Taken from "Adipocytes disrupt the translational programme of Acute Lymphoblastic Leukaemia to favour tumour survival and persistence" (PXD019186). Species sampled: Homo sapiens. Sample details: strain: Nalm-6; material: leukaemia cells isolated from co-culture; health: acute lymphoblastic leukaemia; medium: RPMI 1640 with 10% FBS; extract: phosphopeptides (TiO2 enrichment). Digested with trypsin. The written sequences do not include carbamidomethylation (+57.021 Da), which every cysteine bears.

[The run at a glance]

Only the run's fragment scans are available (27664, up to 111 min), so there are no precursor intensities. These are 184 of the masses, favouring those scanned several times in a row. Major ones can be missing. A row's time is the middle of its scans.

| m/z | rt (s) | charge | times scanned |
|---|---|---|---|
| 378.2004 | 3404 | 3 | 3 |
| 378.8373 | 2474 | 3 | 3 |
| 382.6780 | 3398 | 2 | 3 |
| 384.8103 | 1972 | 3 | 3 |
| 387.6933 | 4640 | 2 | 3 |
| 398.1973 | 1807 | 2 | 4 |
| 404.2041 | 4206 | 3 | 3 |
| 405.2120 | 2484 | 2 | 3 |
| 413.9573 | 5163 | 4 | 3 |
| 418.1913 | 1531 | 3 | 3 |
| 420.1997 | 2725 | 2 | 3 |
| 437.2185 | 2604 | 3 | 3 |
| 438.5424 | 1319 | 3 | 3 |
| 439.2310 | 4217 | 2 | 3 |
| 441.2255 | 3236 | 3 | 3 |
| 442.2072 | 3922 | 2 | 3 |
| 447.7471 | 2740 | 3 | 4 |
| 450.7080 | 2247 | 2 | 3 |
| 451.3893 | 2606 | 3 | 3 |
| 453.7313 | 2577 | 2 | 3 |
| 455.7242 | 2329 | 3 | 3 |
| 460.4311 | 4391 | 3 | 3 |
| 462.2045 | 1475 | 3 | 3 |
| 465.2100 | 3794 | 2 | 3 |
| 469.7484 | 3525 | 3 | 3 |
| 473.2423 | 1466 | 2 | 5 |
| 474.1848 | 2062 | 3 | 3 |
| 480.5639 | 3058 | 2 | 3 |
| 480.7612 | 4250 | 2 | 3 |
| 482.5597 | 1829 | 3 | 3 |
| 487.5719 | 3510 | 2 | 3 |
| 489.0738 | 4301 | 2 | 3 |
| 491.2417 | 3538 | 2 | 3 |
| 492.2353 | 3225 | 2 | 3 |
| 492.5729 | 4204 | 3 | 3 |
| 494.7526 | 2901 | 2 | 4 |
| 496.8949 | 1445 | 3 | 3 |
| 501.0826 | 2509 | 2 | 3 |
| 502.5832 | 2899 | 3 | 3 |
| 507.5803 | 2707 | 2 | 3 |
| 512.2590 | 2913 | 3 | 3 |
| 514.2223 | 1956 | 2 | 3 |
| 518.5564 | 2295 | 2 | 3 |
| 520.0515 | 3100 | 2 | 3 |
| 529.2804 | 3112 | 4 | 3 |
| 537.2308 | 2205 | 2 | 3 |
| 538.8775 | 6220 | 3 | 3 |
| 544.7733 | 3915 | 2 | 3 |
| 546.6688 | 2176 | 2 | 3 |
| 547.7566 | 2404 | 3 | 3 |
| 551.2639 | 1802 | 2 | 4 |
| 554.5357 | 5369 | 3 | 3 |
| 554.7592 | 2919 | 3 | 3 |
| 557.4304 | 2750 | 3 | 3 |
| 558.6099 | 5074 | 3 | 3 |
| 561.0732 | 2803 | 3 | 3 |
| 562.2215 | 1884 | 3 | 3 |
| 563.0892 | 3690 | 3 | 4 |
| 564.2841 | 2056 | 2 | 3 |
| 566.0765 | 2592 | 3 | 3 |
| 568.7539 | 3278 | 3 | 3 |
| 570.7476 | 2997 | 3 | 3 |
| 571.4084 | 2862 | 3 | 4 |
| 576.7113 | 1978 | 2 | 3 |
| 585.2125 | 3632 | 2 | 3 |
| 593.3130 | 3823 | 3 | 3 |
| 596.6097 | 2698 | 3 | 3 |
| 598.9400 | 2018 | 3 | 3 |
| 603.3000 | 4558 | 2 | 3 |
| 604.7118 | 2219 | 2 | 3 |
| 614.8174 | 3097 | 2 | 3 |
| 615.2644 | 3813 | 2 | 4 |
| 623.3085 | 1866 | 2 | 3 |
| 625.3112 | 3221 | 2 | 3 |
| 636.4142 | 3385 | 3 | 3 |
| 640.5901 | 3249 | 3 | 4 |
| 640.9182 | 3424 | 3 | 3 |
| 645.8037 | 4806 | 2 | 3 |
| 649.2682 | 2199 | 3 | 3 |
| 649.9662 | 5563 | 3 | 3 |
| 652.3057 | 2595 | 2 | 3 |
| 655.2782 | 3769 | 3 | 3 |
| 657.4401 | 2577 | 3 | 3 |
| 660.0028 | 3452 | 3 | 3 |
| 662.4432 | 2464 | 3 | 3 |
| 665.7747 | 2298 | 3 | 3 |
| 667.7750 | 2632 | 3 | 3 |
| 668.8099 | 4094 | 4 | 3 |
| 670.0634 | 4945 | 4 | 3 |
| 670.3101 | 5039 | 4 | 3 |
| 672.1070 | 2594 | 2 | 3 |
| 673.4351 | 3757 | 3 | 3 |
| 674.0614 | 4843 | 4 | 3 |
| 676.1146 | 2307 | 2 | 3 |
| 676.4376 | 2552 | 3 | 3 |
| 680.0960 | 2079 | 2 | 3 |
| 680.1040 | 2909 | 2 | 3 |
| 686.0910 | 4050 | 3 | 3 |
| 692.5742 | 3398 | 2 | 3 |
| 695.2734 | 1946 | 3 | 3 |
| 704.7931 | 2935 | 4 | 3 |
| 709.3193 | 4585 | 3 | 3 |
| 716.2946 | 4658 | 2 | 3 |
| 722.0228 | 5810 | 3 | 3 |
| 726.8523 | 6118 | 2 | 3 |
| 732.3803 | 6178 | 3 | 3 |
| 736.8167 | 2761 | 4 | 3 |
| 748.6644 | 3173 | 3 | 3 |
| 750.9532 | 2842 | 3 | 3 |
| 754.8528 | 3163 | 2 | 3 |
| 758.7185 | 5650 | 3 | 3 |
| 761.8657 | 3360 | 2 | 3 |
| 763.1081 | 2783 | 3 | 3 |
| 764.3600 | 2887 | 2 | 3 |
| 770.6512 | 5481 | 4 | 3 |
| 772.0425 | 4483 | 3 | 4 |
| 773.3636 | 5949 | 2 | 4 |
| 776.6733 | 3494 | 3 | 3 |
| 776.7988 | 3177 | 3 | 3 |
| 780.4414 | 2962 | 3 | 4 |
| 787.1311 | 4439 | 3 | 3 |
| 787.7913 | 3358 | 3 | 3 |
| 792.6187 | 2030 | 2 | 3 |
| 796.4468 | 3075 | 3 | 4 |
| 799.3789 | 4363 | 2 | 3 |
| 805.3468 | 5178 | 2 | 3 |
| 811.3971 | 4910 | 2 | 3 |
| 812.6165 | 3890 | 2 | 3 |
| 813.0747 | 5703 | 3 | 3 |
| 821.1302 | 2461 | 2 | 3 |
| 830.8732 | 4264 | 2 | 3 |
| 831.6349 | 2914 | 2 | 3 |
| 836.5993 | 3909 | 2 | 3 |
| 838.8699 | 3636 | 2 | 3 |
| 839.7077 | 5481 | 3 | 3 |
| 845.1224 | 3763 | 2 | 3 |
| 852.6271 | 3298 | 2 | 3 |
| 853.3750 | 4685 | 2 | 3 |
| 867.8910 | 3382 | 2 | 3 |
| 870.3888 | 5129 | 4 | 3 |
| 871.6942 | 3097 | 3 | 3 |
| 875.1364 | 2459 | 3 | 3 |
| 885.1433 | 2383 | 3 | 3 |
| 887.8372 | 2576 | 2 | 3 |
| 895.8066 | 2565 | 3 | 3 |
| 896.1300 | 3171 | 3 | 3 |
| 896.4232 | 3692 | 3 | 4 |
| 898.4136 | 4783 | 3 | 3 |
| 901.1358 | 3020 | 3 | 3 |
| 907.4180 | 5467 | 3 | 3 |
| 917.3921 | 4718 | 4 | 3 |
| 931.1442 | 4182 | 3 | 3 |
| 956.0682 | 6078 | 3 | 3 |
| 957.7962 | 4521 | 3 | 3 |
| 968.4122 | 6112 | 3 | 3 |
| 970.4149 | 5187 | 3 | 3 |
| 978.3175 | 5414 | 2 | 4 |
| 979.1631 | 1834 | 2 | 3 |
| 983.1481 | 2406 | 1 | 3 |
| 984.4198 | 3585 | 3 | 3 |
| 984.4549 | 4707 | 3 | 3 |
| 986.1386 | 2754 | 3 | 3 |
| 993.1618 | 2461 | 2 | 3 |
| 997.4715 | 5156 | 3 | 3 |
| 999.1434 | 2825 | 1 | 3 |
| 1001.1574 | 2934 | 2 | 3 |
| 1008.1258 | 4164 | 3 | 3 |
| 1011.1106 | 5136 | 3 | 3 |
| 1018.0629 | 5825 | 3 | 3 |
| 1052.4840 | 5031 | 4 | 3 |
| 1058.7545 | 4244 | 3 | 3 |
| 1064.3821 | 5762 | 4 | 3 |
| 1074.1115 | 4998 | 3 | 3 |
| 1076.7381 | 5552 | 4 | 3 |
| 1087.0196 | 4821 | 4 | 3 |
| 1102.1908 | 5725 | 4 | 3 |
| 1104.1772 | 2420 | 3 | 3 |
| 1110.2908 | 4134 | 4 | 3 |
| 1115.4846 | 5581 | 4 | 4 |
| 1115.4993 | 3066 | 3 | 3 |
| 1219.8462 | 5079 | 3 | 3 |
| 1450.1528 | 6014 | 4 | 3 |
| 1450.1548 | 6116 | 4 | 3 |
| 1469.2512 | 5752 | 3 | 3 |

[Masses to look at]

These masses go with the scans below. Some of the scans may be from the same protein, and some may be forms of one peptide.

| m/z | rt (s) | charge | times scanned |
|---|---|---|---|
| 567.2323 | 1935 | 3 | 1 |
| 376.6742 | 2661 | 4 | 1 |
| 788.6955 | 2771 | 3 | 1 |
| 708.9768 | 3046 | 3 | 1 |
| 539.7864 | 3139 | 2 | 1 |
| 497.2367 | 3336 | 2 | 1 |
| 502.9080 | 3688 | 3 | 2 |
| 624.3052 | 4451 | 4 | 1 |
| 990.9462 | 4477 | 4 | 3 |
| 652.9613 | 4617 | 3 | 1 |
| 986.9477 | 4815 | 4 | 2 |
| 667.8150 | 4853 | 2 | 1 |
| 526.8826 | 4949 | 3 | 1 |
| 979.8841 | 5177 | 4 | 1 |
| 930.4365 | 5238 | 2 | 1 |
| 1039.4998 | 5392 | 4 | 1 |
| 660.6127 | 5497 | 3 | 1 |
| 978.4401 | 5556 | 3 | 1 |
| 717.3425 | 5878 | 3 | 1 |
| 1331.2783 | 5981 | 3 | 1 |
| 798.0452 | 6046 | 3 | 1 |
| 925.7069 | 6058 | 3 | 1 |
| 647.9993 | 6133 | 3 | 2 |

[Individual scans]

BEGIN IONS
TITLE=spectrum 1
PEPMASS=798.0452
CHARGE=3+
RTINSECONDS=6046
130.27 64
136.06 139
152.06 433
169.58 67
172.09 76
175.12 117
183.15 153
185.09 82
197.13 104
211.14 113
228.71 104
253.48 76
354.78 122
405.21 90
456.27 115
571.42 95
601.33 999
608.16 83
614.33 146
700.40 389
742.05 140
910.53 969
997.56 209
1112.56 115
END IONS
Leading candidate: QLMNQS(+79.97)QNEELSPLVPVETR [moderate, 80%]; QLMNQSQNEELS(+79.97)PLVPVETR [very weak, 10%]
Same sequence; the site is what is uncertain.
Protein: Centrosomal protein of 97 kDa (CEP97, Q8IW35)
Fragment ions for the first candidate: 175.12 [y1]; 183.15 [int PL-CO]; 185.09 [int SP]; 197.13 [int VP]; 211.14 [int PL]; 405.21 [y3]; 601.33 [y5]; 700.40 [y6]; 910.53 [y8]; 997.56 [y9]

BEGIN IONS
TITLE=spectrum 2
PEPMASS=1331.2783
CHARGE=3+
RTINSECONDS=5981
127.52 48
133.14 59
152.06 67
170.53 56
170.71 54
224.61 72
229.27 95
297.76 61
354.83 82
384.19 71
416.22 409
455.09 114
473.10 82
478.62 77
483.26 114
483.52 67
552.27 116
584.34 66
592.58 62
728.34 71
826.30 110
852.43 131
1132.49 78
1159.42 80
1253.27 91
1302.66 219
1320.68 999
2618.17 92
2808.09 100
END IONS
Leading candidate: KSAVSPSTFNTSIPTNAVSVVSSVDSAQASDMGGES(+79.97)PGSR [weak, 60%]
Protein: Lipopolysaccharide-responsive and beige-like anchor protein (LRBA, P50851), if the peptide is right
Fragment ions: 384.19 [int PTNA]; 416.22 [y4]; 483.26 [int PTNAV]; 552.27 [b11-NH3²⁺]; 728.34 [y8-H3PO4]; 826.30 [y8]; 852.43 [b17²⁺]; 1159.42 [y11]; 1302.66 [b13-H2O]; 1320.68 [b13]

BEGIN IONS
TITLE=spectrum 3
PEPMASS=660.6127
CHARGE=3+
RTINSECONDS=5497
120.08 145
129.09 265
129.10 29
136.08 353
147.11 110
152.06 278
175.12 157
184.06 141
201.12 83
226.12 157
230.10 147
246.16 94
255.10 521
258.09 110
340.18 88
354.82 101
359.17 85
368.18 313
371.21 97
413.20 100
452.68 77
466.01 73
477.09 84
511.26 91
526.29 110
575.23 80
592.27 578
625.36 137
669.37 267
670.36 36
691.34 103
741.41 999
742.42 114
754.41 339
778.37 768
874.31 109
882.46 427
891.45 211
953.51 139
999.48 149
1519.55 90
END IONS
Leading candidate: DSSTS(+79.97)PGDYVLSVSENSR [weak, 40%]; DSSTSPGDY(+79.97)VLSVSENSR [very weak, 30%]; DS(+79.97)STSPGDYVLSVSENSR [very weak, 5%]; DSST(+79.97)SPGDYVLSVSENSR [very weak, 5%]
Same sequence; the site is what is uncertain.
Protein: Adapter molecule crk (CRK, P46108)
Fragment ions for the first candidate: 136.08 [imm. Y]; 175.12 [y1]; 359.17 [y3-NH3]; 592.27 [y5]; 691.34 [y6]; 778.37 [y7]; 891.45 [y8]

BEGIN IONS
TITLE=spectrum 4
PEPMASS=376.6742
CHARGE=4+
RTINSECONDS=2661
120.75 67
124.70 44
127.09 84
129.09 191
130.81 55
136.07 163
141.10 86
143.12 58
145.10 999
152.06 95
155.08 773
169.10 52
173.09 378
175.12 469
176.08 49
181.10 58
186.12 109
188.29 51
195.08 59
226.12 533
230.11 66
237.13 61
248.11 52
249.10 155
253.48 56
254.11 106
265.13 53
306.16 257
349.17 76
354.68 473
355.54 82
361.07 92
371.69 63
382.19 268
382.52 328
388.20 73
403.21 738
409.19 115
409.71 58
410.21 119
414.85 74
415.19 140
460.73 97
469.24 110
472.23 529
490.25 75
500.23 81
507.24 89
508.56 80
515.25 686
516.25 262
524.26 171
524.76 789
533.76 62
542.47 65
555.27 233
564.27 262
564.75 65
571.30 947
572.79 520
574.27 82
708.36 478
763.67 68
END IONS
Leading candidate: ATAPQTQHVS(+79.97)PMR [very strong, 99%]
Protein: Elongation factor 1-delta (EEF1D, P29692)
Fragment ions: 141.10 [int AP-CO]; 145.10 [a2]; 155.08 [b2-H2O]; 169.10 [int AP]; 173.09 [b2]; 175.12 [y1]; 226.12 [b3-H2O]; 230.11 [int QT]; 237.13 [int HV]; 306.16 [y2]; 354.68 [y6-H3PO4²⁺]; 403.21 [y3]; 469.24 [b5]; 472.23 [y4-H3PO4]; 571.30 [y5-H3PO4]; 708.36 [y6-H3PO4]

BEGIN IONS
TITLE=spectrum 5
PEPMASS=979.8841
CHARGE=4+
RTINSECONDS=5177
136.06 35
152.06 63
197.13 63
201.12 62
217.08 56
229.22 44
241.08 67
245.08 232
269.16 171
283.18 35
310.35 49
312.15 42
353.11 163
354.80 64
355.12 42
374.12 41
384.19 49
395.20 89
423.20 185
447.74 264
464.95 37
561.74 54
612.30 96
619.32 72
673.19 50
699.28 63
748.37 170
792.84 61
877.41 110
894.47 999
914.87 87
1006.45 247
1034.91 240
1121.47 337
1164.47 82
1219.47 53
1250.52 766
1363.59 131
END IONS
Leading candidate: DLGHPVEEEDELES(+79.97)GDQEDEDDESEDPGKDLDHI [strong, 85%]; DLGHPVEEEDELESGDQEDEDDES(+79.97)EDPGKDLDHI [very weak, 5%]
Same sequence; the site is what is uncertain.
Protein: General vesicular transport factor p115 (USO1, O60763)
Fragment ions for the first candidate: 197.13 [int PV]; 201.12 [a2]; 217.08 [int ES]; 245.08 [int ED]; 269.16 [y2]; 283.18 [int PGK]; 374.12 [int EED]; 384.19 [y3]; 395.20 [a4]; 423.20 [b4]; 447.74 [y8²⁺]; 612.30 [y5]; 619.32 [b6]; 699.28 [int PVEEED]; 748.37 [b7]; 792.84 [y14²⁺]; 877.41 [b8]; 894.47 [y8]; 914.87 [y16²⁺]; 1006.45 [b9]; 1034.91 [y18-NH3²⁺]; 1121.47 [b10]; 1250.52 [b11]; 1363.59 [b12]

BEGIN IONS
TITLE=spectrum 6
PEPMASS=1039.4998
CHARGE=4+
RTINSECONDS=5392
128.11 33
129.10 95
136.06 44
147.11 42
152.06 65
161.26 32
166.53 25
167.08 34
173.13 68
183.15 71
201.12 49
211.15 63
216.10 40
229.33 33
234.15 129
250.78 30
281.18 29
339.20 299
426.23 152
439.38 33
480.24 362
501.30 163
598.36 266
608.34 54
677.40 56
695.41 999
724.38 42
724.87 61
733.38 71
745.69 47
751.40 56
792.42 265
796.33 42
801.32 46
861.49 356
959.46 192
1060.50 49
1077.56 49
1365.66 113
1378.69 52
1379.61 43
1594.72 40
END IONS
Leading candidate: VTPLQSPIDKPSDSLSIGNGDNSQQISNSDTPS(+79.97)PPPGLSK [strong, 90%]
Protein: a variant or close relative of CCR4-NOT transcription complex subunit 4 (CNOT4, O95628)
Fragment ions: 147.11 [y1]; 173.13 [a2]; 183.15 [int PL-CO]; 201.12 [b2]; 211.15 [int PL]; 216.10 [int QS]; 234.15 [y2]; 339.20 [y7-H2O²⁺]; 426.23 [int PLQS]; 480.24 [y9²⁺]; 501.30 [y5]; 598.36 [y6]; 608.34 [b6-H2O]; 677.40 [y7-H2O]; 695.41 [y7]; 724.38 [b14-H2O²⁺]; 724.87 [b14-NH3²⁺]; 733.38 [b14²⁺]; 861.49 [y9-H3PO4]; 959.46 [y9]; 1060.50 [y10]; 1077.56 [y11-H3PO4]; 1365.66 [y14-H3PO4]

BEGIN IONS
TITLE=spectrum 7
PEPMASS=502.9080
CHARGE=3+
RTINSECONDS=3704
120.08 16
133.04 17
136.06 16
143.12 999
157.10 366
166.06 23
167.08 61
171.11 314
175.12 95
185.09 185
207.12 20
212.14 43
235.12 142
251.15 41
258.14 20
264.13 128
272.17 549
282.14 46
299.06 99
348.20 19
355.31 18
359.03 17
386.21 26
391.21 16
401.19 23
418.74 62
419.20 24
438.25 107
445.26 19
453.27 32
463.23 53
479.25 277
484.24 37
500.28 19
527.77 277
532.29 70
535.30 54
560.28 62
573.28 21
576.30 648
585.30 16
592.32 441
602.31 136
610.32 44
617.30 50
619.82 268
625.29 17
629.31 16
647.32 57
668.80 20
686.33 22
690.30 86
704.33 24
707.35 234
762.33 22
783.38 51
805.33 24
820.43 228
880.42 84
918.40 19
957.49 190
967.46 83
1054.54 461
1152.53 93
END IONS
Leading candidate: AVSPPHLDGPPS(+79.97)PR [very strong, 99%]
Protein: Protein PML (PML, P29590)
Fragment ions: 143.12 [a2]; 157.10 [int SP-CO]; 171.11 [b2]; 175.12 [y1]; 185.09 [int SP]; 207.12 [int PH-CO]; 235.12 [int PH]; 251.15 [int HL]; 258.14 [b3]; 264.13 [int SPP-H2O]; 272.17 [y2]; 282.14 [int SPP]; 348.20 [int PHL]; 438.25 [y4-H3PO4]; 445.26 [int PPHL]; 463.23 [int PHLD]; 479.25 [y9-H3PO4²⁺]; 527.77 [y10-H3PO4²⁺]; 535.30 [y5-H3PO4]; 560.28 [int PPHLD]; 576.30 [y11-H3PO4²⁺]; 592.32 [y6-H3PO4]; 617.30 [int PPHLDG]; 619.82 [y12-H3PO4²⁺]; 625.29 [y11²⁺]; 668.80 [y12²⁺]; 690.30 [y6]; 707.35 [y7-H3PO4]; 805.33 [y7]; 820.43 [y8-H3PO4]; 918.40 [y8]; 957.49 [y9-H3PO4]; 1054.54 [y10-H3PO4]; 1152.53 [y10]

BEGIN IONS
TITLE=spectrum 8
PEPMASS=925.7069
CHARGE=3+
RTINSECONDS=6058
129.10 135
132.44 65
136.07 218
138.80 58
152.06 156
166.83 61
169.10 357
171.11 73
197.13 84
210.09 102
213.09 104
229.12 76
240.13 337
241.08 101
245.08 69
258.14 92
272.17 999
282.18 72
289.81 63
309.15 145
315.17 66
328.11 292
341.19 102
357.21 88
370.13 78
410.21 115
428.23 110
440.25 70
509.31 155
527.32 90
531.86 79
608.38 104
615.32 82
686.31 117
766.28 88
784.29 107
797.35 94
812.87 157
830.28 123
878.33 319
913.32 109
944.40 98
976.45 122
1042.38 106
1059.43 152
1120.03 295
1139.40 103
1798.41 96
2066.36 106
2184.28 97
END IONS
Leading candidate: GSLVGLVDYPDDEEEDEEEESS(+79.97)PR [strong, 90%]
Protein: Serine/threonine-protein phosphatase 4 regulatory subunit 3B (PPP4R3B, Q5MIZ7)
Fragment ions: 171.11 [int GL]; 213.09 [int PD]; 240.13 [b3-H2O]; 245.08 [int DE]; 258.14 [b3]; 272.17 [y2]; 328.11 [int PDD]; 341.19 [y3-H3PO4]; 357.21 [b4]; 428.23 [y4-H3PO4]; 509.31 [b6-H2O]; 527.32 [b6]; 608.38 [b7-H2O]; 686.31 [y6-H3PO4]; 766.28 [y6-H2O]; 784.29 [y6]; 830.28 [y13²⁺]; 913.32 [y7]; 944.40 [y8-H3PO4]; 1042.38 [y8]; 1059.43 [y9-H3PO4]; 1139.40 [y9-H2O]

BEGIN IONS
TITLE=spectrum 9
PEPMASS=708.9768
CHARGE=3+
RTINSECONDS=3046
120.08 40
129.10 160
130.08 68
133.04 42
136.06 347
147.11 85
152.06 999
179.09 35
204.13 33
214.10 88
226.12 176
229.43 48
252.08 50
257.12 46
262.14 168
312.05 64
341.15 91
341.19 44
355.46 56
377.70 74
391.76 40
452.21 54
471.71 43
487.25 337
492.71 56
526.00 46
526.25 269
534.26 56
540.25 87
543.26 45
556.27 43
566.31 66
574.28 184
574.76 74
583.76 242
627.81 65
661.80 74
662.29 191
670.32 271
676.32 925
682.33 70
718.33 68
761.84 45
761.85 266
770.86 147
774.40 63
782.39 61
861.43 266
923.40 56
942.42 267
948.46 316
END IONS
Leading candidate: SPRPQS(+79.97)FCHSSSISPQDK [strong, 95%]
Protein: Arf-GAP with SH3 domain, ANK repeat and PH domain-containing protein 1 (ASAP1, Q9ULH1)
Fragment ions: 120.08 [imm. F]; 129.10 [y1-H2O]; 130.08 [y1-NH3]; 133.04 [imm. C(cam)]; 147.11 [y1]; 226.12 [int PQ]; 262.14 [y2]; 341.15 [int PQD]; 341.19 [b3]; 471.71 [b8-H3PO4²⁺]; 487.25 [y4]; 534.26 [y10-H2O²⁺]; 540.25 [b9-H3PO4²⁺]; 543.26 [y10²⁺]; 556.27 [y5-H2O]; 566.31 [b5]; 574.28 [y5]; 583.76 [b10-H3PO4²⁺]; 676.32 [p-H3PO4³⁺]; 770.86 [b14-H3PO4²⁺]; 774.40 [y7]; 782.39 [b7-H3PO4]; 861.43 [y8]; 942.42 [b8-H3PO4]; 948.46 [y9]

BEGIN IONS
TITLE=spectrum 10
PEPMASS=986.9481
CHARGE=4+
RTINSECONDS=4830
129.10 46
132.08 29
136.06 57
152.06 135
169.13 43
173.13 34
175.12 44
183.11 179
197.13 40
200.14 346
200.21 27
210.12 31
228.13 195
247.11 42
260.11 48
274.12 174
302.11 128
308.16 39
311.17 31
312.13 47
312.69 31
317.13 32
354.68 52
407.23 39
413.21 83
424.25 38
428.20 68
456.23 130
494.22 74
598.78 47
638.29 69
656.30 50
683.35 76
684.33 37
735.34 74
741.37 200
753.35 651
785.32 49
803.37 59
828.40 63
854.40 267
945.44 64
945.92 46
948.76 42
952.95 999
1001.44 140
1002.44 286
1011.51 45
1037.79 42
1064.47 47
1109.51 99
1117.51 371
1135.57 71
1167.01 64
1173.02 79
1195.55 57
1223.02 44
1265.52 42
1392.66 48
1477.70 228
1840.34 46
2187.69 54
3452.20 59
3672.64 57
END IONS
Leading candidate: QVPVMQGTGMQGASIQGGSQPGGFS(+79.97)PGQNQVTPQDHEK [strong, 90%]
Protein: Cleavage stimulation factor subunit 2 (CSTF2, P33240)
Fragment ions: 129.10 [y1-H2O]; 169.13 [int VP-CO]; 197.13 [int VP]; 200.14 [a2]; 210.12 [b2-H2O]; 228.13 [b2]; 260.11 [int MQ]; 308.16 [b3-NH3]; 317.13 [int MQG]; 407.23 [b4-NH3]; 413.21 [y3]; 424.25 [b4]; 456.23 [int PVMQ]; 638.29 [y5-H2O]; 656.30 [y5]; 683.35 [b6]; 735.34 [y6-H2O]; 753.35 [y6]; 854.40 [y7]; 952.95 [y18-H3PO4²⁺]; 1117.51 [y22-H3PO4²⁺]; 1195.55 [y10]; 1477.70 [y13]

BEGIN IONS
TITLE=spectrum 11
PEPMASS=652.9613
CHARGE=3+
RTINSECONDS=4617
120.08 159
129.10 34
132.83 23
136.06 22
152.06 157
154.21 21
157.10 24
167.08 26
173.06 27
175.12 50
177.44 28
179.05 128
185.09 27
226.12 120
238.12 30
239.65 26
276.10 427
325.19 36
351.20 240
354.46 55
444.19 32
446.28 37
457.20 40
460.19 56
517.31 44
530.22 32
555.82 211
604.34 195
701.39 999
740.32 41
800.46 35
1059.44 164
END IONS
Leading candidate: SDKGS(+79.97)PGEDGFVPSALGTR [moderate, 75%]; S(+79.97)DKGSPGEDGFVPSALGTR [very weak, 10%]
Same sequence; the site is what is uncertain.
Protein: EEF1A lysine methyltransferase 2 (EEF1AKMT2, Q5JPI9)
Fragment ions for the first candidate: 120.08 [imm. F]; 157.10 [int PS-CO]; 167.08 [int PS-H2O]; 173.06 [int DG]; 175.12 [y1]; 185.09 [int PS]; 351.20 [y7²⁺]; 446.28 [y4]; 457.20 [b5-H3PO4]; 517.31 [y5]; 530.22 [b11-H3PO4²⁺]; 604.34 [y6]; 701.39 [y7]; 740.32 [b8-H3PO4]; 800.46 [y8]; 1059.44 [b11-H3PO4]

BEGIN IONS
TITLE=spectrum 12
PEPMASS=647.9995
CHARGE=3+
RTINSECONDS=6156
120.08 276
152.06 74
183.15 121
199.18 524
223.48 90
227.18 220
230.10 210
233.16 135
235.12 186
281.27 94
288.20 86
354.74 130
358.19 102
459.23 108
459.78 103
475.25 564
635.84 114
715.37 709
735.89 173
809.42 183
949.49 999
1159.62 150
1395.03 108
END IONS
Leading candidate: LLFIS(+79.97)EPIPHPSNELR [strong, 90%]
Protein: Protein DBF4 homolog A (DBF4, Q9UBU7)
Fragment ions: 120.08 [imm. F]; 199.18 [a2]; 227.18 [b2]; 235.12 [int PH]; 288.20 [y2]; 358.19 [y6²⁺]; 475.25 [y8²⁺]; 635.84 [y11-H2O²⁺]; 715.37 [y6]; 735.89 [y13-H3PO4²⁺]; 809.42 [y14-H3PO4²⁺]; 949.49 [y8]; 1159.62 [y10]

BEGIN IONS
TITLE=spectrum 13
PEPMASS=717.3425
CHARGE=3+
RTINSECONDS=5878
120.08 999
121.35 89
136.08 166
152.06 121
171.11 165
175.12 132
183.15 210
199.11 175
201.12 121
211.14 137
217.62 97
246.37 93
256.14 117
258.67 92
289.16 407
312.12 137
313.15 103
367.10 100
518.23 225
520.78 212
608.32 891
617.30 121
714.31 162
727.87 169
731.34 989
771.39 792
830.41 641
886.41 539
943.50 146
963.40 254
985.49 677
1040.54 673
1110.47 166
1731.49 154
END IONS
Leading candidate: GPGTSAEFSEFPLVNVNDNR [very strong, 99%]
Protein: Zinc finger protein 148 (ZNF148, Q9UQR1)
Fragment ions: 120.08 [imm. F]; 175.12 [y1]; 183.15 [int PL-CO]; 211.14 [int PL]; 289.16 [y2]; 313.15 [b4]; 518.23 [y4]; 520.78 [y9²⁺]; 617.30 [y5]; 714.31 [y6-NH3]; 731.34 [y6]; 830.41 [y7]; 943.50 [y8]; 963.40 [b10]; 1040.54 [y9]; 1110.47 [b11]

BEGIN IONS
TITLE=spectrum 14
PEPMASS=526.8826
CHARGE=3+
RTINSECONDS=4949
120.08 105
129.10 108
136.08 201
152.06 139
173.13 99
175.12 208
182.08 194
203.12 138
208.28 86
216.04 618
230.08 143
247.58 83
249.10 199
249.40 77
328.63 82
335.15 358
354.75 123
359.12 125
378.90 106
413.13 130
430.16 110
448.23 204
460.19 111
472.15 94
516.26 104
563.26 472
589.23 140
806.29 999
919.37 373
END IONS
Leading candidate: GM(+15.99)PTGEAMVAFES(+79.97)R [moderate, 75%]; GMPTGEAM(+15.99)VAFES(+79.97)R [very weak, 15%]
Same sequence; the site is what is uncertain.
Protein: RNA-binding protein 12 (RBM12, Q9NTZ6)
Fragment ions for the first candidate: 120.08 [imm. F]; 175.12 [y1]; 460.19 [b5]; 589.23 [b6]; 919.37 [y7]

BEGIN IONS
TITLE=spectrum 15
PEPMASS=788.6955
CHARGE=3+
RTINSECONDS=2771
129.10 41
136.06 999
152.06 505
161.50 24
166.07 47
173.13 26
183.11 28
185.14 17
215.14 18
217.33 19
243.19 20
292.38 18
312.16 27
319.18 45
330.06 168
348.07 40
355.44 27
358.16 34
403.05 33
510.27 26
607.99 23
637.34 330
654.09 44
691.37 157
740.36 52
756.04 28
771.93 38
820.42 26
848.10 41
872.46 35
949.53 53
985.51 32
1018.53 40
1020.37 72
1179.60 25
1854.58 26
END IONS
Leading candidate: VTENGGS(+79.97)PQGIKS(+79.97)PSKPPGPNR [very weak, 35%]; VT(+79.97)ENGGSPQGIKS(+79.97)PSKPPGPNR [very weak, 20%]
Same sequence; the site is what is uncertain.
Protein: Ras-responsive element-binding protein 1 (RREB1, Q92766), if the peptide is right
Fragment ions for the first candidate: 173.13 [a2]; 183.11 [b2-H2O]; 312.16 [b3-H2O]; 319.18 [y6²⁺]; 637.34 [y6]; 756.04 [p-H3PO4³⁺]; 820.42 [y15²⁺]; 949.53 [y9]; 1018.53 [y10-H3PO4]

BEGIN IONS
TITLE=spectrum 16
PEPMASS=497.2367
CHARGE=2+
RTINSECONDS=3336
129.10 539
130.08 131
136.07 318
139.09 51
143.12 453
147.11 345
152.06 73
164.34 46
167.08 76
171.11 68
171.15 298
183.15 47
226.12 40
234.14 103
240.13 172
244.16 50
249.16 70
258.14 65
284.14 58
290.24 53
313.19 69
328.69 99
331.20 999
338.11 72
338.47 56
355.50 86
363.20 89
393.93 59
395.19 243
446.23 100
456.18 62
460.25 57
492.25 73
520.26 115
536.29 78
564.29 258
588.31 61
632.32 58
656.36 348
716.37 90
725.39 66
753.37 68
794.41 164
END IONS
Leading candidate: AVS(+79.97)PLDPSK [very strong, 99%]
Protein: AT-rich interactive domain-containing protein 5B (ARID5B, Q14865)
Fragment ions: 129.10 [y1-H2O]; 143.12 [a2]; 147.11 [y1]; 171.11 [b2]; 234.14 [y2]; 240.13 [b3-H3PO4]; 313.19 [y3-H2O]; 328.69 [y6²⁺]; 331.20 [y3]; 338.11 [b3]; 363.20 [y7-H3PO4²⁺]; 446.23 [y4]; 656.36 [y6]; 725.39 [y7-H3PO4]

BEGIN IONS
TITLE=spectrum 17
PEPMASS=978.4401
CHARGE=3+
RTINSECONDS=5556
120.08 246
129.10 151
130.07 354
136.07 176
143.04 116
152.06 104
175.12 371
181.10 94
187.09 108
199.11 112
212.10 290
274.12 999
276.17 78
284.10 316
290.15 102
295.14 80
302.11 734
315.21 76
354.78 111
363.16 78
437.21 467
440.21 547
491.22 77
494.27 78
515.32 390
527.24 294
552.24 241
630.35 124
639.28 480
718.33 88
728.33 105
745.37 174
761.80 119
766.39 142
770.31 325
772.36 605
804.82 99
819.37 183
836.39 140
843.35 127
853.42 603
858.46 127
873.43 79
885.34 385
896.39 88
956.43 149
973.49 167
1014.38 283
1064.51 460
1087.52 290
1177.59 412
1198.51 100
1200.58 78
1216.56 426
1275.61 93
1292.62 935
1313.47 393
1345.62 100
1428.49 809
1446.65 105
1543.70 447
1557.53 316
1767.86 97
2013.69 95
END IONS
Leading candidate: KFTNFQSPNIDPTEENDLDDSLS(+79.97)VK [weak, 60%]; KFTNFQSPNIDPTEENDLDDS(+79.97)LSVK [very weak, 35%]
Same sequence; the site is what is uncertain.
Protein: Aftiphilin (AFTPH, Q6ULP2)
Fragment ions for the first candidate: 120.08 [imm. F]; 129.10 [y1-H2O]; 276.17 [b2]; 315.21 [y3-H3PO4]; 363.16 [int FTN]; 440.21 [int PNID]; 491.22 [int TNFQ]; 515.32 [y5-H3PO4]; 630.35 [y6-H3PO4]; 728.33 [y6]; 745.37 [y7-H3PO4]; 766.39 [b6]; 772.36 [y14-H3PO4²⁺]; 836.39 [b7-NH3]; 843.35 [y7]; 853.42 [b7]; 858.46 [y8-H3PO4]; 956.43 [y8]; 973.49 [y9-H3PO4]; 1064.51 [b9]; 1087.52 [y10-H3PO4]; 1177.59 [b10]; 1216.56 [y11-H3PO4]; 1275.61 [b11-NH3]; 1292.62 [b11]; 1345.62 [y12-H3PO4]; 1446.65 [y13-H3PO4]; 1543.70 [y14-H3PO4]

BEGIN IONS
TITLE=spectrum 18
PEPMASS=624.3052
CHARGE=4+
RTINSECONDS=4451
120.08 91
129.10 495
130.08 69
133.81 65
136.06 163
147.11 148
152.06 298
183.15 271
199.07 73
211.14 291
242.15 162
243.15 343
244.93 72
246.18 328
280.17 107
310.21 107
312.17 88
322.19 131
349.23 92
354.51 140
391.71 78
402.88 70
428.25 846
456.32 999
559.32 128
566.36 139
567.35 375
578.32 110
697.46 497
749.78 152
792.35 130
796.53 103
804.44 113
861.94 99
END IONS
Leading candidate: NKS(+79.97)TSSAMSGSHQDLSVIQPIVK [very weak, 35%]; NKSTSS(+79.97)AMSGSHQDLSVIQPIVK [very weak, 20%]; NKSTS(+79.97)SAMSGSHQDLSVIQPIVK [very weak, 15%]; NKST(+79.97)SSAMSGSHQDLSVIQPIVK [very weak, 5%]
Same sequence; the site is what is uncertain.
Protein: Rab-3A-interacting protein (RAB3IP, Q96QF0), if the peptide is right
Fragment ions for the first candidate: 129.10 [y1-H2O]; 147.11 [y1]; 183.15 [int PI-CO]; 211.14 [int PI]; 242.15 [int IQ]; 243.15 [b2]; 246.18 [y2]; 310.21 [int PIV]; 312.17 [b3-H3PO4]; 349.23 [y6²⁺]; 428.25 [int SVIQ]; 456.32 [y4]; 567.35 [y5-NH3]; 697.46 [y6]; 749.78 [b14²⁺]; 796.53 [y7]; 804.44 [y15²⁺]

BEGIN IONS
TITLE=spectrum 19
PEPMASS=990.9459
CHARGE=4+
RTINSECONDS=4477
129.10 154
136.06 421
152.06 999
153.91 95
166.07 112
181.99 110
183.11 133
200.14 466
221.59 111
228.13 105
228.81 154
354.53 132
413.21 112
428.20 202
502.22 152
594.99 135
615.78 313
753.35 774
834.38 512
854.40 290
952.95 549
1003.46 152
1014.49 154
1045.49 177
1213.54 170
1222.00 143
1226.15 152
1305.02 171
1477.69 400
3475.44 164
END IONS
Compared with scan 10, this peptide measures about 15.99 Da heavier. Shared peaks include scan 10's b2, y3, y6, y7 and y13.
Leading candidate: QVPVM(+15.99)QGTGMQGASIQGGSQPGGFS(+79.97)PGQNQVTPQDHEK [weak, 60%]
Protein: Cleavage stimulation factor subunit 2 (CSTF2, P33240), if the peptide is right
Fragment ions: 129.10 [y1-H2O]; 200.14 [a2]; 228.13 [b2]; 413.21 [y3]; 753.35 [y6]; 854.40 [y7]; 952.95 [y18-H3PO4²⁺]; 1045.49 [b10]; 1213.54 [b12-NH3]; 1477.69 [y13]

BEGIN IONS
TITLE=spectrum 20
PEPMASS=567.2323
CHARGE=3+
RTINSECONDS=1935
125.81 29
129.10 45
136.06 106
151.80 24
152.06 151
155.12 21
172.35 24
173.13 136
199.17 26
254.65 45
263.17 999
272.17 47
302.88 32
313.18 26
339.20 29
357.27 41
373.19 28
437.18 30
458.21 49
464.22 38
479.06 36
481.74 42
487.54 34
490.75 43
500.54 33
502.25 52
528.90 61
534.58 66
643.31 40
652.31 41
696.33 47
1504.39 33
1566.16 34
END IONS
Leading candidate: LS(+79.97)GEHSESST(+79.97)PRPR [very weak, 15%]; LSGEHSESS(+79.97)T(+79.97)PRPR [very weak, 5%]; LSGEHS(+79.97)ESST(+79.97)PRPR [very weak, 5%]; LSGEHSES(+79.97)ST(+79.97)PRPR [very weak, 5%]
Same sequence; the site is what is uncertain.
Protein: Pogo transposable element with ZNF domain (POGZ, Q7Z3K3), if the peptide is right
Fragment ions for the first candidate: 254.65 [y4-NH3²⁺]; 263.17 [y4²⁺]; 272.17 [y2]; 534.58 [p-H3PO4³⁺]

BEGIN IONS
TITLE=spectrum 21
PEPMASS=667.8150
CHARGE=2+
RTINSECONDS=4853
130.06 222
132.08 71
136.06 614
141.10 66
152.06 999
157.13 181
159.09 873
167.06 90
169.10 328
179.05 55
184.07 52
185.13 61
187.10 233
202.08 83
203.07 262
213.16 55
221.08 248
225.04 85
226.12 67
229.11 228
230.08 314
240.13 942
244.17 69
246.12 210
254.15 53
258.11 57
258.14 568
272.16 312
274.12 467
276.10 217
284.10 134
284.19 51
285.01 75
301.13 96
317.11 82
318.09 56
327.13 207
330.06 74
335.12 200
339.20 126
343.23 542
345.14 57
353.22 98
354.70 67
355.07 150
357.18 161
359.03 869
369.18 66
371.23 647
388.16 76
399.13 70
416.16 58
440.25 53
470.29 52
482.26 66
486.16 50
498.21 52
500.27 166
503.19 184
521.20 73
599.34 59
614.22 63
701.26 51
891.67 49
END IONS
Leading candidate: VSAIVEQSWNDS [very strong, 99%]
Protein: Ubiquitin-conjugating enzyme E2 B (UBE2B, P63146)
Fragment ions: 159.09 [imm. W]; 169.10 [b2-H2O]; 203.07 [y2-H2O]; 221.08 [y2]; 240.13 [b3-H2O]; 254.15 [int SAI-H2O]; 258.14 [b3]; 272.16 [int SAI]; 284.19 [int AIV]; 317.11 [y3-H2O]; 318.09 [y3-NH3]; 327.13 [int EQS-H2O]; 335.12 [y3]; 343.23 [a4]; 345.14 [int EQS]; 353.22 [b4-H2O]; 357.18 [int VEQ]; 371.23 [b4]; 388.16 [int SWN]; 416.16 [int WND]; 470.29 [b5]; 503.19 [y4-H2O]; 521.20 [y4]; 599.34 [b6]

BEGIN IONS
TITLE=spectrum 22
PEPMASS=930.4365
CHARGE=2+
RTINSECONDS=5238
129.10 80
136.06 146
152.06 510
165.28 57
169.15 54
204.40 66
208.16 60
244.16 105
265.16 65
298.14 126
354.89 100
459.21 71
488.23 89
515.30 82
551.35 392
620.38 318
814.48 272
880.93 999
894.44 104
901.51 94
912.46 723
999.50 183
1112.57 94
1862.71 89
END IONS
Leading candidate: ESVSTEDLSPPS(+79.97)PPLPK [strong, 90%]
Protein: RE1-silencing transcription factor (REST, Q13127)
Fragment ions: 129.10 [y1-H2O]; 244.16 [y2]; 298.14 [b3-H2O]; 459.21 [int TEDL]; 551.35 [y5]; 620.38 [y6-H3PO4]; 814.48 [y8-H3PO4]; 894.44 [y8-H2O]; 901.51 [y9-H3PO4]; 912.46 [y8]; 999.50 [y9]; 1112.57 [y10]

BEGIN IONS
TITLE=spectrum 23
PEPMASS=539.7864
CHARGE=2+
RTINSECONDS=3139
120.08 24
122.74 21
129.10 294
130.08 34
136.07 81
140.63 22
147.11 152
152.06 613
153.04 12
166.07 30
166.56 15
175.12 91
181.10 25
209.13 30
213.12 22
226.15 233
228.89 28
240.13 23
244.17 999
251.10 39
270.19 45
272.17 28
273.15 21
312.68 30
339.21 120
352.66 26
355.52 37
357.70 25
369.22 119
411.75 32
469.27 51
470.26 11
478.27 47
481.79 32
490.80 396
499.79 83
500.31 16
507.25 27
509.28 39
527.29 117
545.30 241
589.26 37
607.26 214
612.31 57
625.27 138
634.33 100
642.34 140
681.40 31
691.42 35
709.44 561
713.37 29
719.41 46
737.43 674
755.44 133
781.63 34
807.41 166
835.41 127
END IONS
Leading candidate: RLS(+79.97)STPLPK [moderate, 70%]; RLSS(+79.97)TPLPK [very weak, 15%]; RLSST(+79.97)PLPK [very weak, 10%]
Same sequence; the site is what is uncertain.
Protein: Centriole and centriolar satellite protein OFD1 (OFD1, O75665)
Fragment ions for the first candidate: 129.10 [y1-H2O]; 130.08 [y1-NH3]; 147.11 [y1]; 226.15 [y2-H2O]; 244.17 [y2]; 270.19 [b2]; 312.68 [b6-H3PO4²⁺]; 339.21 [b3-H3PO4]; 352.66 [b6-H2O²⁺]; 369.22 [b7-H3PO4²⁺]; 490.80 [p-H3PO4²⁺]; 527.29 [b5-H3PO4]; 607.26 [b5-H2O]; 625.27 [b5]; 737.43 [b7-H3PO4]; 807.41 [a7]; 835.41 [b7]

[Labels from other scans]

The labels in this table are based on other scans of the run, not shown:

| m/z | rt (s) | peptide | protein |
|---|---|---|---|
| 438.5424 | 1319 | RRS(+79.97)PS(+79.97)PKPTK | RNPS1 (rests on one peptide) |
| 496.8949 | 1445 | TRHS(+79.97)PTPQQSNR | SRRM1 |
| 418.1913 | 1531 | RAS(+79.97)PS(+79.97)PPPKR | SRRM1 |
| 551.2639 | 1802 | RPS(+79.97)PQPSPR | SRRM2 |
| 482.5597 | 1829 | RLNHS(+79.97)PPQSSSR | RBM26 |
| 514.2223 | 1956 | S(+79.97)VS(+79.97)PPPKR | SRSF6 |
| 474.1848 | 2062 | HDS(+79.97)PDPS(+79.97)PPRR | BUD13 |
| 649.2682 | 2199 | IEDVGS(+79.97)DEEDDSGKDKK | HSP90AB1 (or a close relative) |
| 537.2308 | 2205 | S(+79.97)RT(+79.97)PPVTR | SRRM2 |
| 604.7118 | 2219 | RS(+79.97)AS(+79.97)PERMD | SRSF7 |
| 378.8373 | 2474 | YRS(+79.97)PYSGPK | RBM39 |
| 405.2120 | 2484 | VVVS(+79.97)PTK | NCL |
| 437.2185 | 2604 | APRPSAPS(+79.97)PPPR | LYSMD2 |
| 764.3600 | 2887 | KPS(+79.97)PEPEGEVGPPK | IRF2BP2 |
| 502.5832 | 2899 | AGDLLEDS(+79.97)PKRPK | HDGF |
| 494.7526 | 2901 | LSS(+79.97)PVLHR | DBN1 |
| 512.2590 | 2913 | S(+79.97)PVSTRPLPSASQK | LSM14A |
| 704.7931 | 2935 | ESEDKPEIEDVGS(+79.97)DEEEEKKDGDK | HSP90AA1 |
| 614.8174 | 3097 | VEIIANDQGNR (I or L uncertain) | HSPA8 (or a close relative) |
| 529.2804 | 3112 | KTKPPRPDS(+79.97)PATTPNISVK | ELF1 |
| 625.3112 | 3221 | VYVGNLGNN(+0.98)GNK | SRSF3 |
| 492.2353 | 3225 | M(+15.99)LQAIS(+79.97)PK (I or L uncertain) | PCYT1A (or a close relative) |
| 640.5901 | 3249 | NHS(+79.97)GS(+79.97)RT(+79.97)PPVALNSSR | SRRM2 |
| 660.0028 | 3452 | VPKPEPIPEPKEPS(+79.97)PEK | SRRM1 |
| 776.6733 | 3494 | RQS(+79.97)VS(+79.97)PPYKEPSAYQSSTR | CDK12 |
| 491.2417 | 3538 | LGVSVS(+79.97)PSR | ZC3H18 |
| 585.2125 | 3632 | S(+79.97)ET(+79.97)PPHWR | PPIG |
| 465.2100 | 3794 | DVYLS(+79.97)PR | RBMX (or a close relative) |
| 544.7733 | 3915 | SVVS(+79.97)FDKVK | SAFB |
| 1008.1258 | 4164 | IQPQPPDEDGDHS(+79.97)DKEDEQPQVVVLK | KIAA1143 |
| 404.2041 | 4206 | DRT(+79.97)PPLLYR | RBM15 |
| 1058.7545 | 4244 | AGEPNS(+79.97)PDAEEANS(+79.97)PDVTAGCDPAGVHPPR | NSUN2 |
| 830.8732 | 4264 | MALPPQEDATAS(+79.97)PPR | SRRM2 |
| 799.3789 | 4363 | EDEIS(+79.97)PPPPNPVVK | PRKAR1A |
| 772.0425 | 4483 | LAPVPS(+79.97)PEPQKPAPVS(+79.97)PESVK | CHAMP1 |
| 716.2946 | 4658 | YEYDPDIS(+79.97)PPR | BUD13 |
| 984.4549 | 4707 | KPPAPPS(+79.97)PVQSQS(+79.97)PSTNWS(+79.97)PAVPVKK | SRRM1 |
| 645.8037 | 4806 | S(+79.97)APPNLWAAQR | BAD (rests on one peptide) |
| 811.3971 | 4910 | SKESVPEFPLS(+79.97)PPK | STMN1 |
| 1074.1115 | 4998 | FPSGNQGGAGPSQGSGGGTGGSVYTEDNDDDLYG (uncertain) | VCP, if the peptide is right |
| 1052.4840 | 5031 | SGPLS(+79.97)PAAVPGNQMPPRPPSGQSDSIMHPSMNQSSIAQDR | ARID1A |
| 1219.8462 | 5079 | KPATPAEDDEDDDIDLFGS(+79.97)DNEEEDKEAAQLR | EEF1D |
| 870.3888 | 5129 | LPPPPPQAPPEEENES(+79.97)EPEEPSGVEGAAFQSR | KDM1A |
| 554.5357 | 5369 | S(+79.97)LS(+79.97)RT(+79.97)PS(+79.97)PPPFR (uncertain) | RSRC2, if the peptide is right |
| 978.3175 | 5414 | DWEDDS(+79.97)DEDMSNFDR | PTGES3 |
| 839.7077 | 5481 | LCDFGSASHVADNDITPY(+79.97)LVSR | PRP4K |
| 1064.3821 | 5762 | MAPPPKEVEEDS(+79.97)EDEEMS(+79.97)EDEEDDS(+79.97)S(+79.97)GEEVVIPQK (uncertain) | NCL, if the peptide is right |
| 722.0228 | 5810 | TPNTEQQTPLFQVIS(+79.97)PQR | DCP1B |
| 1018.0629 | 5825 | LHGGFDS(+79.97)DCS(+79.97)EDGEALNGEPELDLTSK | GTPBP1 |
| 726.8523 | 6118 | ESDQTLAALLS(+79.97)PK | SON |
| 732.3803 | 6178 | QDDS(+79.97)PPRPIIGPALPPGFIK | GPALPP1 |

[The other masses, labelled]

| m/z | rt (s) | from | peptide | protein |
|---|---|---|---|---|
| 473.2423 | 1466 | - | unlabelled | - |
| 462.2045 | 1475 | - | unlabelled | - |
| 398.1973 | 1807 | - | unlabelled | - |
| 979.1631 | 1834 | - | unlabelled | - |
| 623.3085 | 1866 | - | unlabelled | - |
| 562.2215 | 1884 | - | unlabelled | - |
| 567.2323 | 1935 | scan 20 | LS(+79.97)GEHSESST(+79.97)PRPR (only a guess) | POGZ, if the peptide is right |
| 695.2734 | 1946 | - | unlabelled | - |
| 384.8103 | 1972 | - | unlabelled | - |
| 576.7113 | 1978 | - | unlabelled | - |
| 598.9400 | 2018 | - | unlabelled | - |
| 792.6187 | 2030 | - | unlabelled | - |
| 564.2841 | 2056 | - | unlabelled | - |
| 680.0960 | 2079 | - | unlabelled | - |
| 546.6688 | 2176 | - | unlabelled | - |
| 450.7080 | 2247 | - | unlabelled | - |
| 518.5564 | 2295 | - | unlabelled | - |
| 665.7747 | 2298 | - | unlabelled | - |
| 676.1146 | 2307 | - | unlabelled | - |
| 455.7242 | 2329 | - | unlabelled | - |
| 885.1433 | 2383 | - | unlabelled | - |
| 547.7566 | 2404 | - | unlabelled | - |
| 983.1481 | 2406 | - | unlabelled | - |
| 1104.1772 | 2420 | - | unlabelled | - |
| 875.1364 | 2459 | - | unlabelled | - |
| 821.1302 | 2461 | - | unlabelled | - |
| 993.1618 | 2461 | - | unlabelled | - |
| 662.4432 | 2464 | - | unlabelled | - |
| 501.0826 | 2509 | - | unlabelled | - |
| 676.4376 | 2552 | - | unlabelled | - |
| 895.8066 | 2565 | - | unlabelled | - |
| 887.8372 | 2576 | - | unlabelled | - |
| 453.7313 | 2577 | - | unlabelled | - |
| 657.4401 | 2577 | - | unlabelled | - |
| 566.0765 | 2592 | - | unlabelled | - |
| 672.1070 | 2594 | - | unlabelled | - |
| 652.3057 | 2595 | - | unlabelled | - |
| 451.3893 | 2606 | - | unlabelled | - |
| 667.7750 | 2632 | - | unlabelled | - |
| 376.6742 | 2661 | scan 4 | ATAPQTQHVS(+79.97)PMR | EEF1D |
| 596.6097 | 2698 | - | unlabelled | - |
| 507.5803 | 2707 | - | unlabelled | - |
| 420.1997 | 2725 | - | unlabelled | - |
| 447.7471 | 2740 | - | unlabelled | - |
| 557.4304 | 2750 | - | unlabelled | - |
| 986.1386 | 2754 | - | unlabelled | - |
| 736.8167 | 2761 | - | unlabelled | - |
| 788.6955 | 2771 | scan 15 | VTENGGS(+79.97)PQGIKS(+79.97)PSKPPGPNR (only a guess) | RREB1, if the peptide is right |
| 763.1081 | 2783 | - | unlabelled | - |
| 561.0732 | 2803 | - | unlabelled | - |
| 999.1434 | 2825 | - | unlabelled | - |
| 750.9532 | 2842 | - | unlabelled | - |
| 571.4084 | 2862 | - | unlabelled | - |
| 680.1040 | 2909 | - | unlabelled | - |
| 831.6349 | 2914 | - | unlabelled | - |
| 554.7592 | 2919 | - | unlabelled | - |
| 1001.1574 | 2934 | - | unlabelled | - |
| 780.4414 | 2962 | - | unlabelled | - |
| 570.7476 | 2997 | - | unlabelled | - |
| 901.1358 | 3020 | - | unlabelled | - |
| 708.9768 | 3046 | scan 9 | SPRPQS(+79.97)FCHSSSISPQDK | ASAP1 |
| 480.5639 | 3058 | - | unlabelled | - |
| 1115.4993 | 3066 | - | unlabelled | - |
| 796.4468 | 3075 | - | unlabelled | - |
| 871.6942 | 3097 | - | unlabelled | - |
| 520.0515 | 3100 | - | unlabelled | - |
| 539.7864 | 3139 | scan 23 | RLS(+79.97)STPLPK (site uncertain) | OFD1 |
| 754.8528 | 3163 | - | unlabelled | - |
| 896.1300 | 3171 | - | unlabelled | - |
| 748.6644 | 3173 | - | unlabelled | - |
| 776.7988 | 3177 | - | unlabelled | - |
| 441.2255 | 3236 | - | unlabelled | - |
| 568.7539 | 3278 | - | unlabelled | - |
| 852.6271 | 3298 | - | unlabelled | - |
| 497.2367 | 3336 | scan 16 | AVS(+79.97)PLDPSK | ARID5B |
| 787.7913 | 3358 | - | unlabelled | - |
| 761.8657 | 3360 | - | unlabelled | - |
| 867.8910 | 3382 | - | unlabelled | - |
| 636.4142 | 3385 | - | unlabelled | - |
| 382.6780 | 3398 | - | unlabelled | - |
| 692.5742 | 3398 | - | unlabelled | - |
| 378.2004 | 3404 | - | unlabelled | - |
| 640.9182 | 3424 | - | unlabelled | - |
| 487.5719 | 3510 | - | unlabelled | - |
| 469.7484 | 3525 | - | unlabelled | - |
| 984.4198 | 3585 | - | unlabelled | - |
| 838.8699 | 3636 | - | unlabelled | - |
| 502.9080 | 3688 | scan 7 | AVSPPHLDGPPS(+79.97)PR | PML |
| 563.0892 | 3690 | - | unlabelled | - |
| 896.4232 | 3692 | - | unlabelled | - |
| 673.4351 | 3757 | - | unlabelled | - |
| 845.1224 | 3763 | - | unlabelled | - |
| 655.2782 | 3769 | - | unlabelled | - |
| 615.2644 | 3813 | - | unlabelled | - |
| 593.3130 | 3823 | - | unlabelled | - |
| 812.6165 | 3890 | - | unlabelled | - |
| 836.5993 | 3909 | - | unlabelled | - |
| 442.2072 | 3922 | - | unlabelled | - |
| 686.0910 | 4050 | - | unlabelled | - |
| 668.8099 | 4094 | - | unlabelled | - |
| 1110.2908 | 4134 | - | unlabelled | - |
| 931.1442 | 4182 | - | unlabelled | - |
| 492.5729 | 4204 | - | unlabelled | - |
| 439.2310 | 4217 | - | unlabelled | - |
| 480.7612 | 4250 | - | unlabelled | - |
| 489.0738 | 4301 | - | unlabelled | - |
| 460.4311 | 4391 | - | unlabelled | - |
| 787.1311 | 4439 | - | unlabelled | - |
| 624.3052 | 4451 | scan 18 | NKS(+79.97)TSSAMSGSHQDLSVIQPIVK (only a guess) | RAB3IP, if the peptide is right |
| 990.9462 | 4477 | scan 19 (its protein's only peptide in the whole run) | QVPVM(+15.99)QGTGMQGASIQGGSQPGGFS(+79.97)PGQNQVTPQDHEK (uncertain) | CSTF2, if the peptide is right (rests on one peptide) |
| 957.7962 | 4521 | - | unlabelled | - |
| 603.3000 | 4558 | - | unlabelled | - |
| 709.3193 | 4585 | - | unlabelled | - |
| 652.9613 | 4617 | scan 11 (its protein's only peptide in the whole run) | SDKGS(+79.97)PGEDGFVPSALGTR (site uncertain) | EEF1AKMT2 (rests on one peptide) |
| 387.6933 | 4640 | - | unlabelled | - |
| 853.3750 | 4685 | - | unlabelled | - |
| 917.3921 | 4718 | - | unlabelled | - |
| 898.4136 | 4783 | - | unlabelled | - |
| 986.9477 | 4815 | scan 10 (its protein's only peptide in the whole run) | QVPVMQGTGMQGASIQGGSQPGGFS(+79.97)PGQNQVTPQDHEK | CSTF2 (rests on one peptide) |
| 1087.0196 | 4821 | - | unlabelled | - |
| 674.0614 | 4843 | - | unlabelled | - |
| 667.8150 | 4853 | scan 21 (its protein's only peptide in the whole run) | VSAIVEQSWNDS | UBE2B (rests on one peptide) |
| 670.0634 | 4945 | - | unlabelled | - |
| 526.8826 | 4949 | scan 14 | GM(+15.99)PTGEAMVAFES(+79.97)R (site uncertain) | RBM12 |
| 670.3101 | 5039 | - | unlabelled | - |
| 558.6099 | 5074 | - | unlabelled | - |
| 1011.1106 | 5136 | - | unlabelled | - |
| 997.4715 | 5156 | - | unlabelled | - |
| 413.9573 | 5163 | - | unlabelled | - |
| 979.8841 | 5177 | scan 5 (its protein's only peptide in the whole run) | DLGHPVEEEDELES(+79.97)GDQEDEDDESEDPGKDLDHI (site uncertain) | USO1 (rests on one peptide) |
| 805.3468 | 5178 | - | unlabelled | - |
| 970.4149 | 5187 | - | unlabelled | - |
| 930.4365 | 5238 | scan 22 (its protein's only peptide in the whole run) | ESVSTEDLSPPS(+79.97)PPLPK | REST (rests on one peptide) |
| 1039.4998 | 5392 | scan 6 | VTPLQSPIDKPSDSLSIGNGDNSQQISNSDTPS(+79.97)PPPGLSK | a variant or close relative of CNOT4 |
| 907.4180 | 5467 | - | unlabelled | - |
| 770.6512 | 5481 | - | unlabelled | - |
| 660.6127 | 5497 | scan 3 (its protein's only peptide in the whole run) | DSSTS(+79.97)PGDYVLSVSENSR (site uncertain) | CRK (rests on one peptide) |
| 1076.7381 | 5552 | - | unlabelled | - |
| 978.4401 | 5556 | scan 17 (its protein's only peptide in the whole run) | KFTNFQSPNIDPTEENDLDDSLS(+79.97)VK (site uncertain) | AFTPH (rests on one peptide) |
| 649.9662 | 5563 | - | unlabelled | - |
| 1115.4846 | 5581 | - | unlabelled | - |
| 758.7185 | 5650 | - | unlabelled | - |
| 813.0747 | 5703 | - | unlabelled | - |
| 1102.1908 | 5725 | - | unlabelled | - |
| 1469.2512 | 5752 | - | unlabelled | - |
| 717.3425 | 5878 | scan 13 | GPGTSAEFSEFPLVNVNDNR | ZNF148 |
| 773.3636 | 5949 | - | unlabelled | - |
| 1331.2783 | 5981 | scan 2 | KSAVSPSTFNTSIPTNAVSVVSSVDSAQASDMGGES(+79.97)PGSR (uncertain) | LRBA, if the peptide is right |
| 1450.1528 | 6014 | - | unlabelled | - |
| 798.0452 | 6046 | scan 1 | QLMNQS(+79.97)QNEELSPLVPVETR (site uncertain) | CEP97 |
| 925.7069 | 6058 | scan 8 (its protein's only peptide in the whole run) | GSLVGLVDYPDDEEEDEEEESS(+79.97)PR | PPP4R3B (rests on one peptide) |
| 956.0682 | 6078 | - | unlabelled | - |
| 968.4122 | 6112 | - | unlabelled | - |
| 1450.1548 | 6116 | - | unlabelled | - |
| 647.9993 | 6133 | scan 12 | LLFIS(+79.97)EPIPHPSNELR | DBF4 |
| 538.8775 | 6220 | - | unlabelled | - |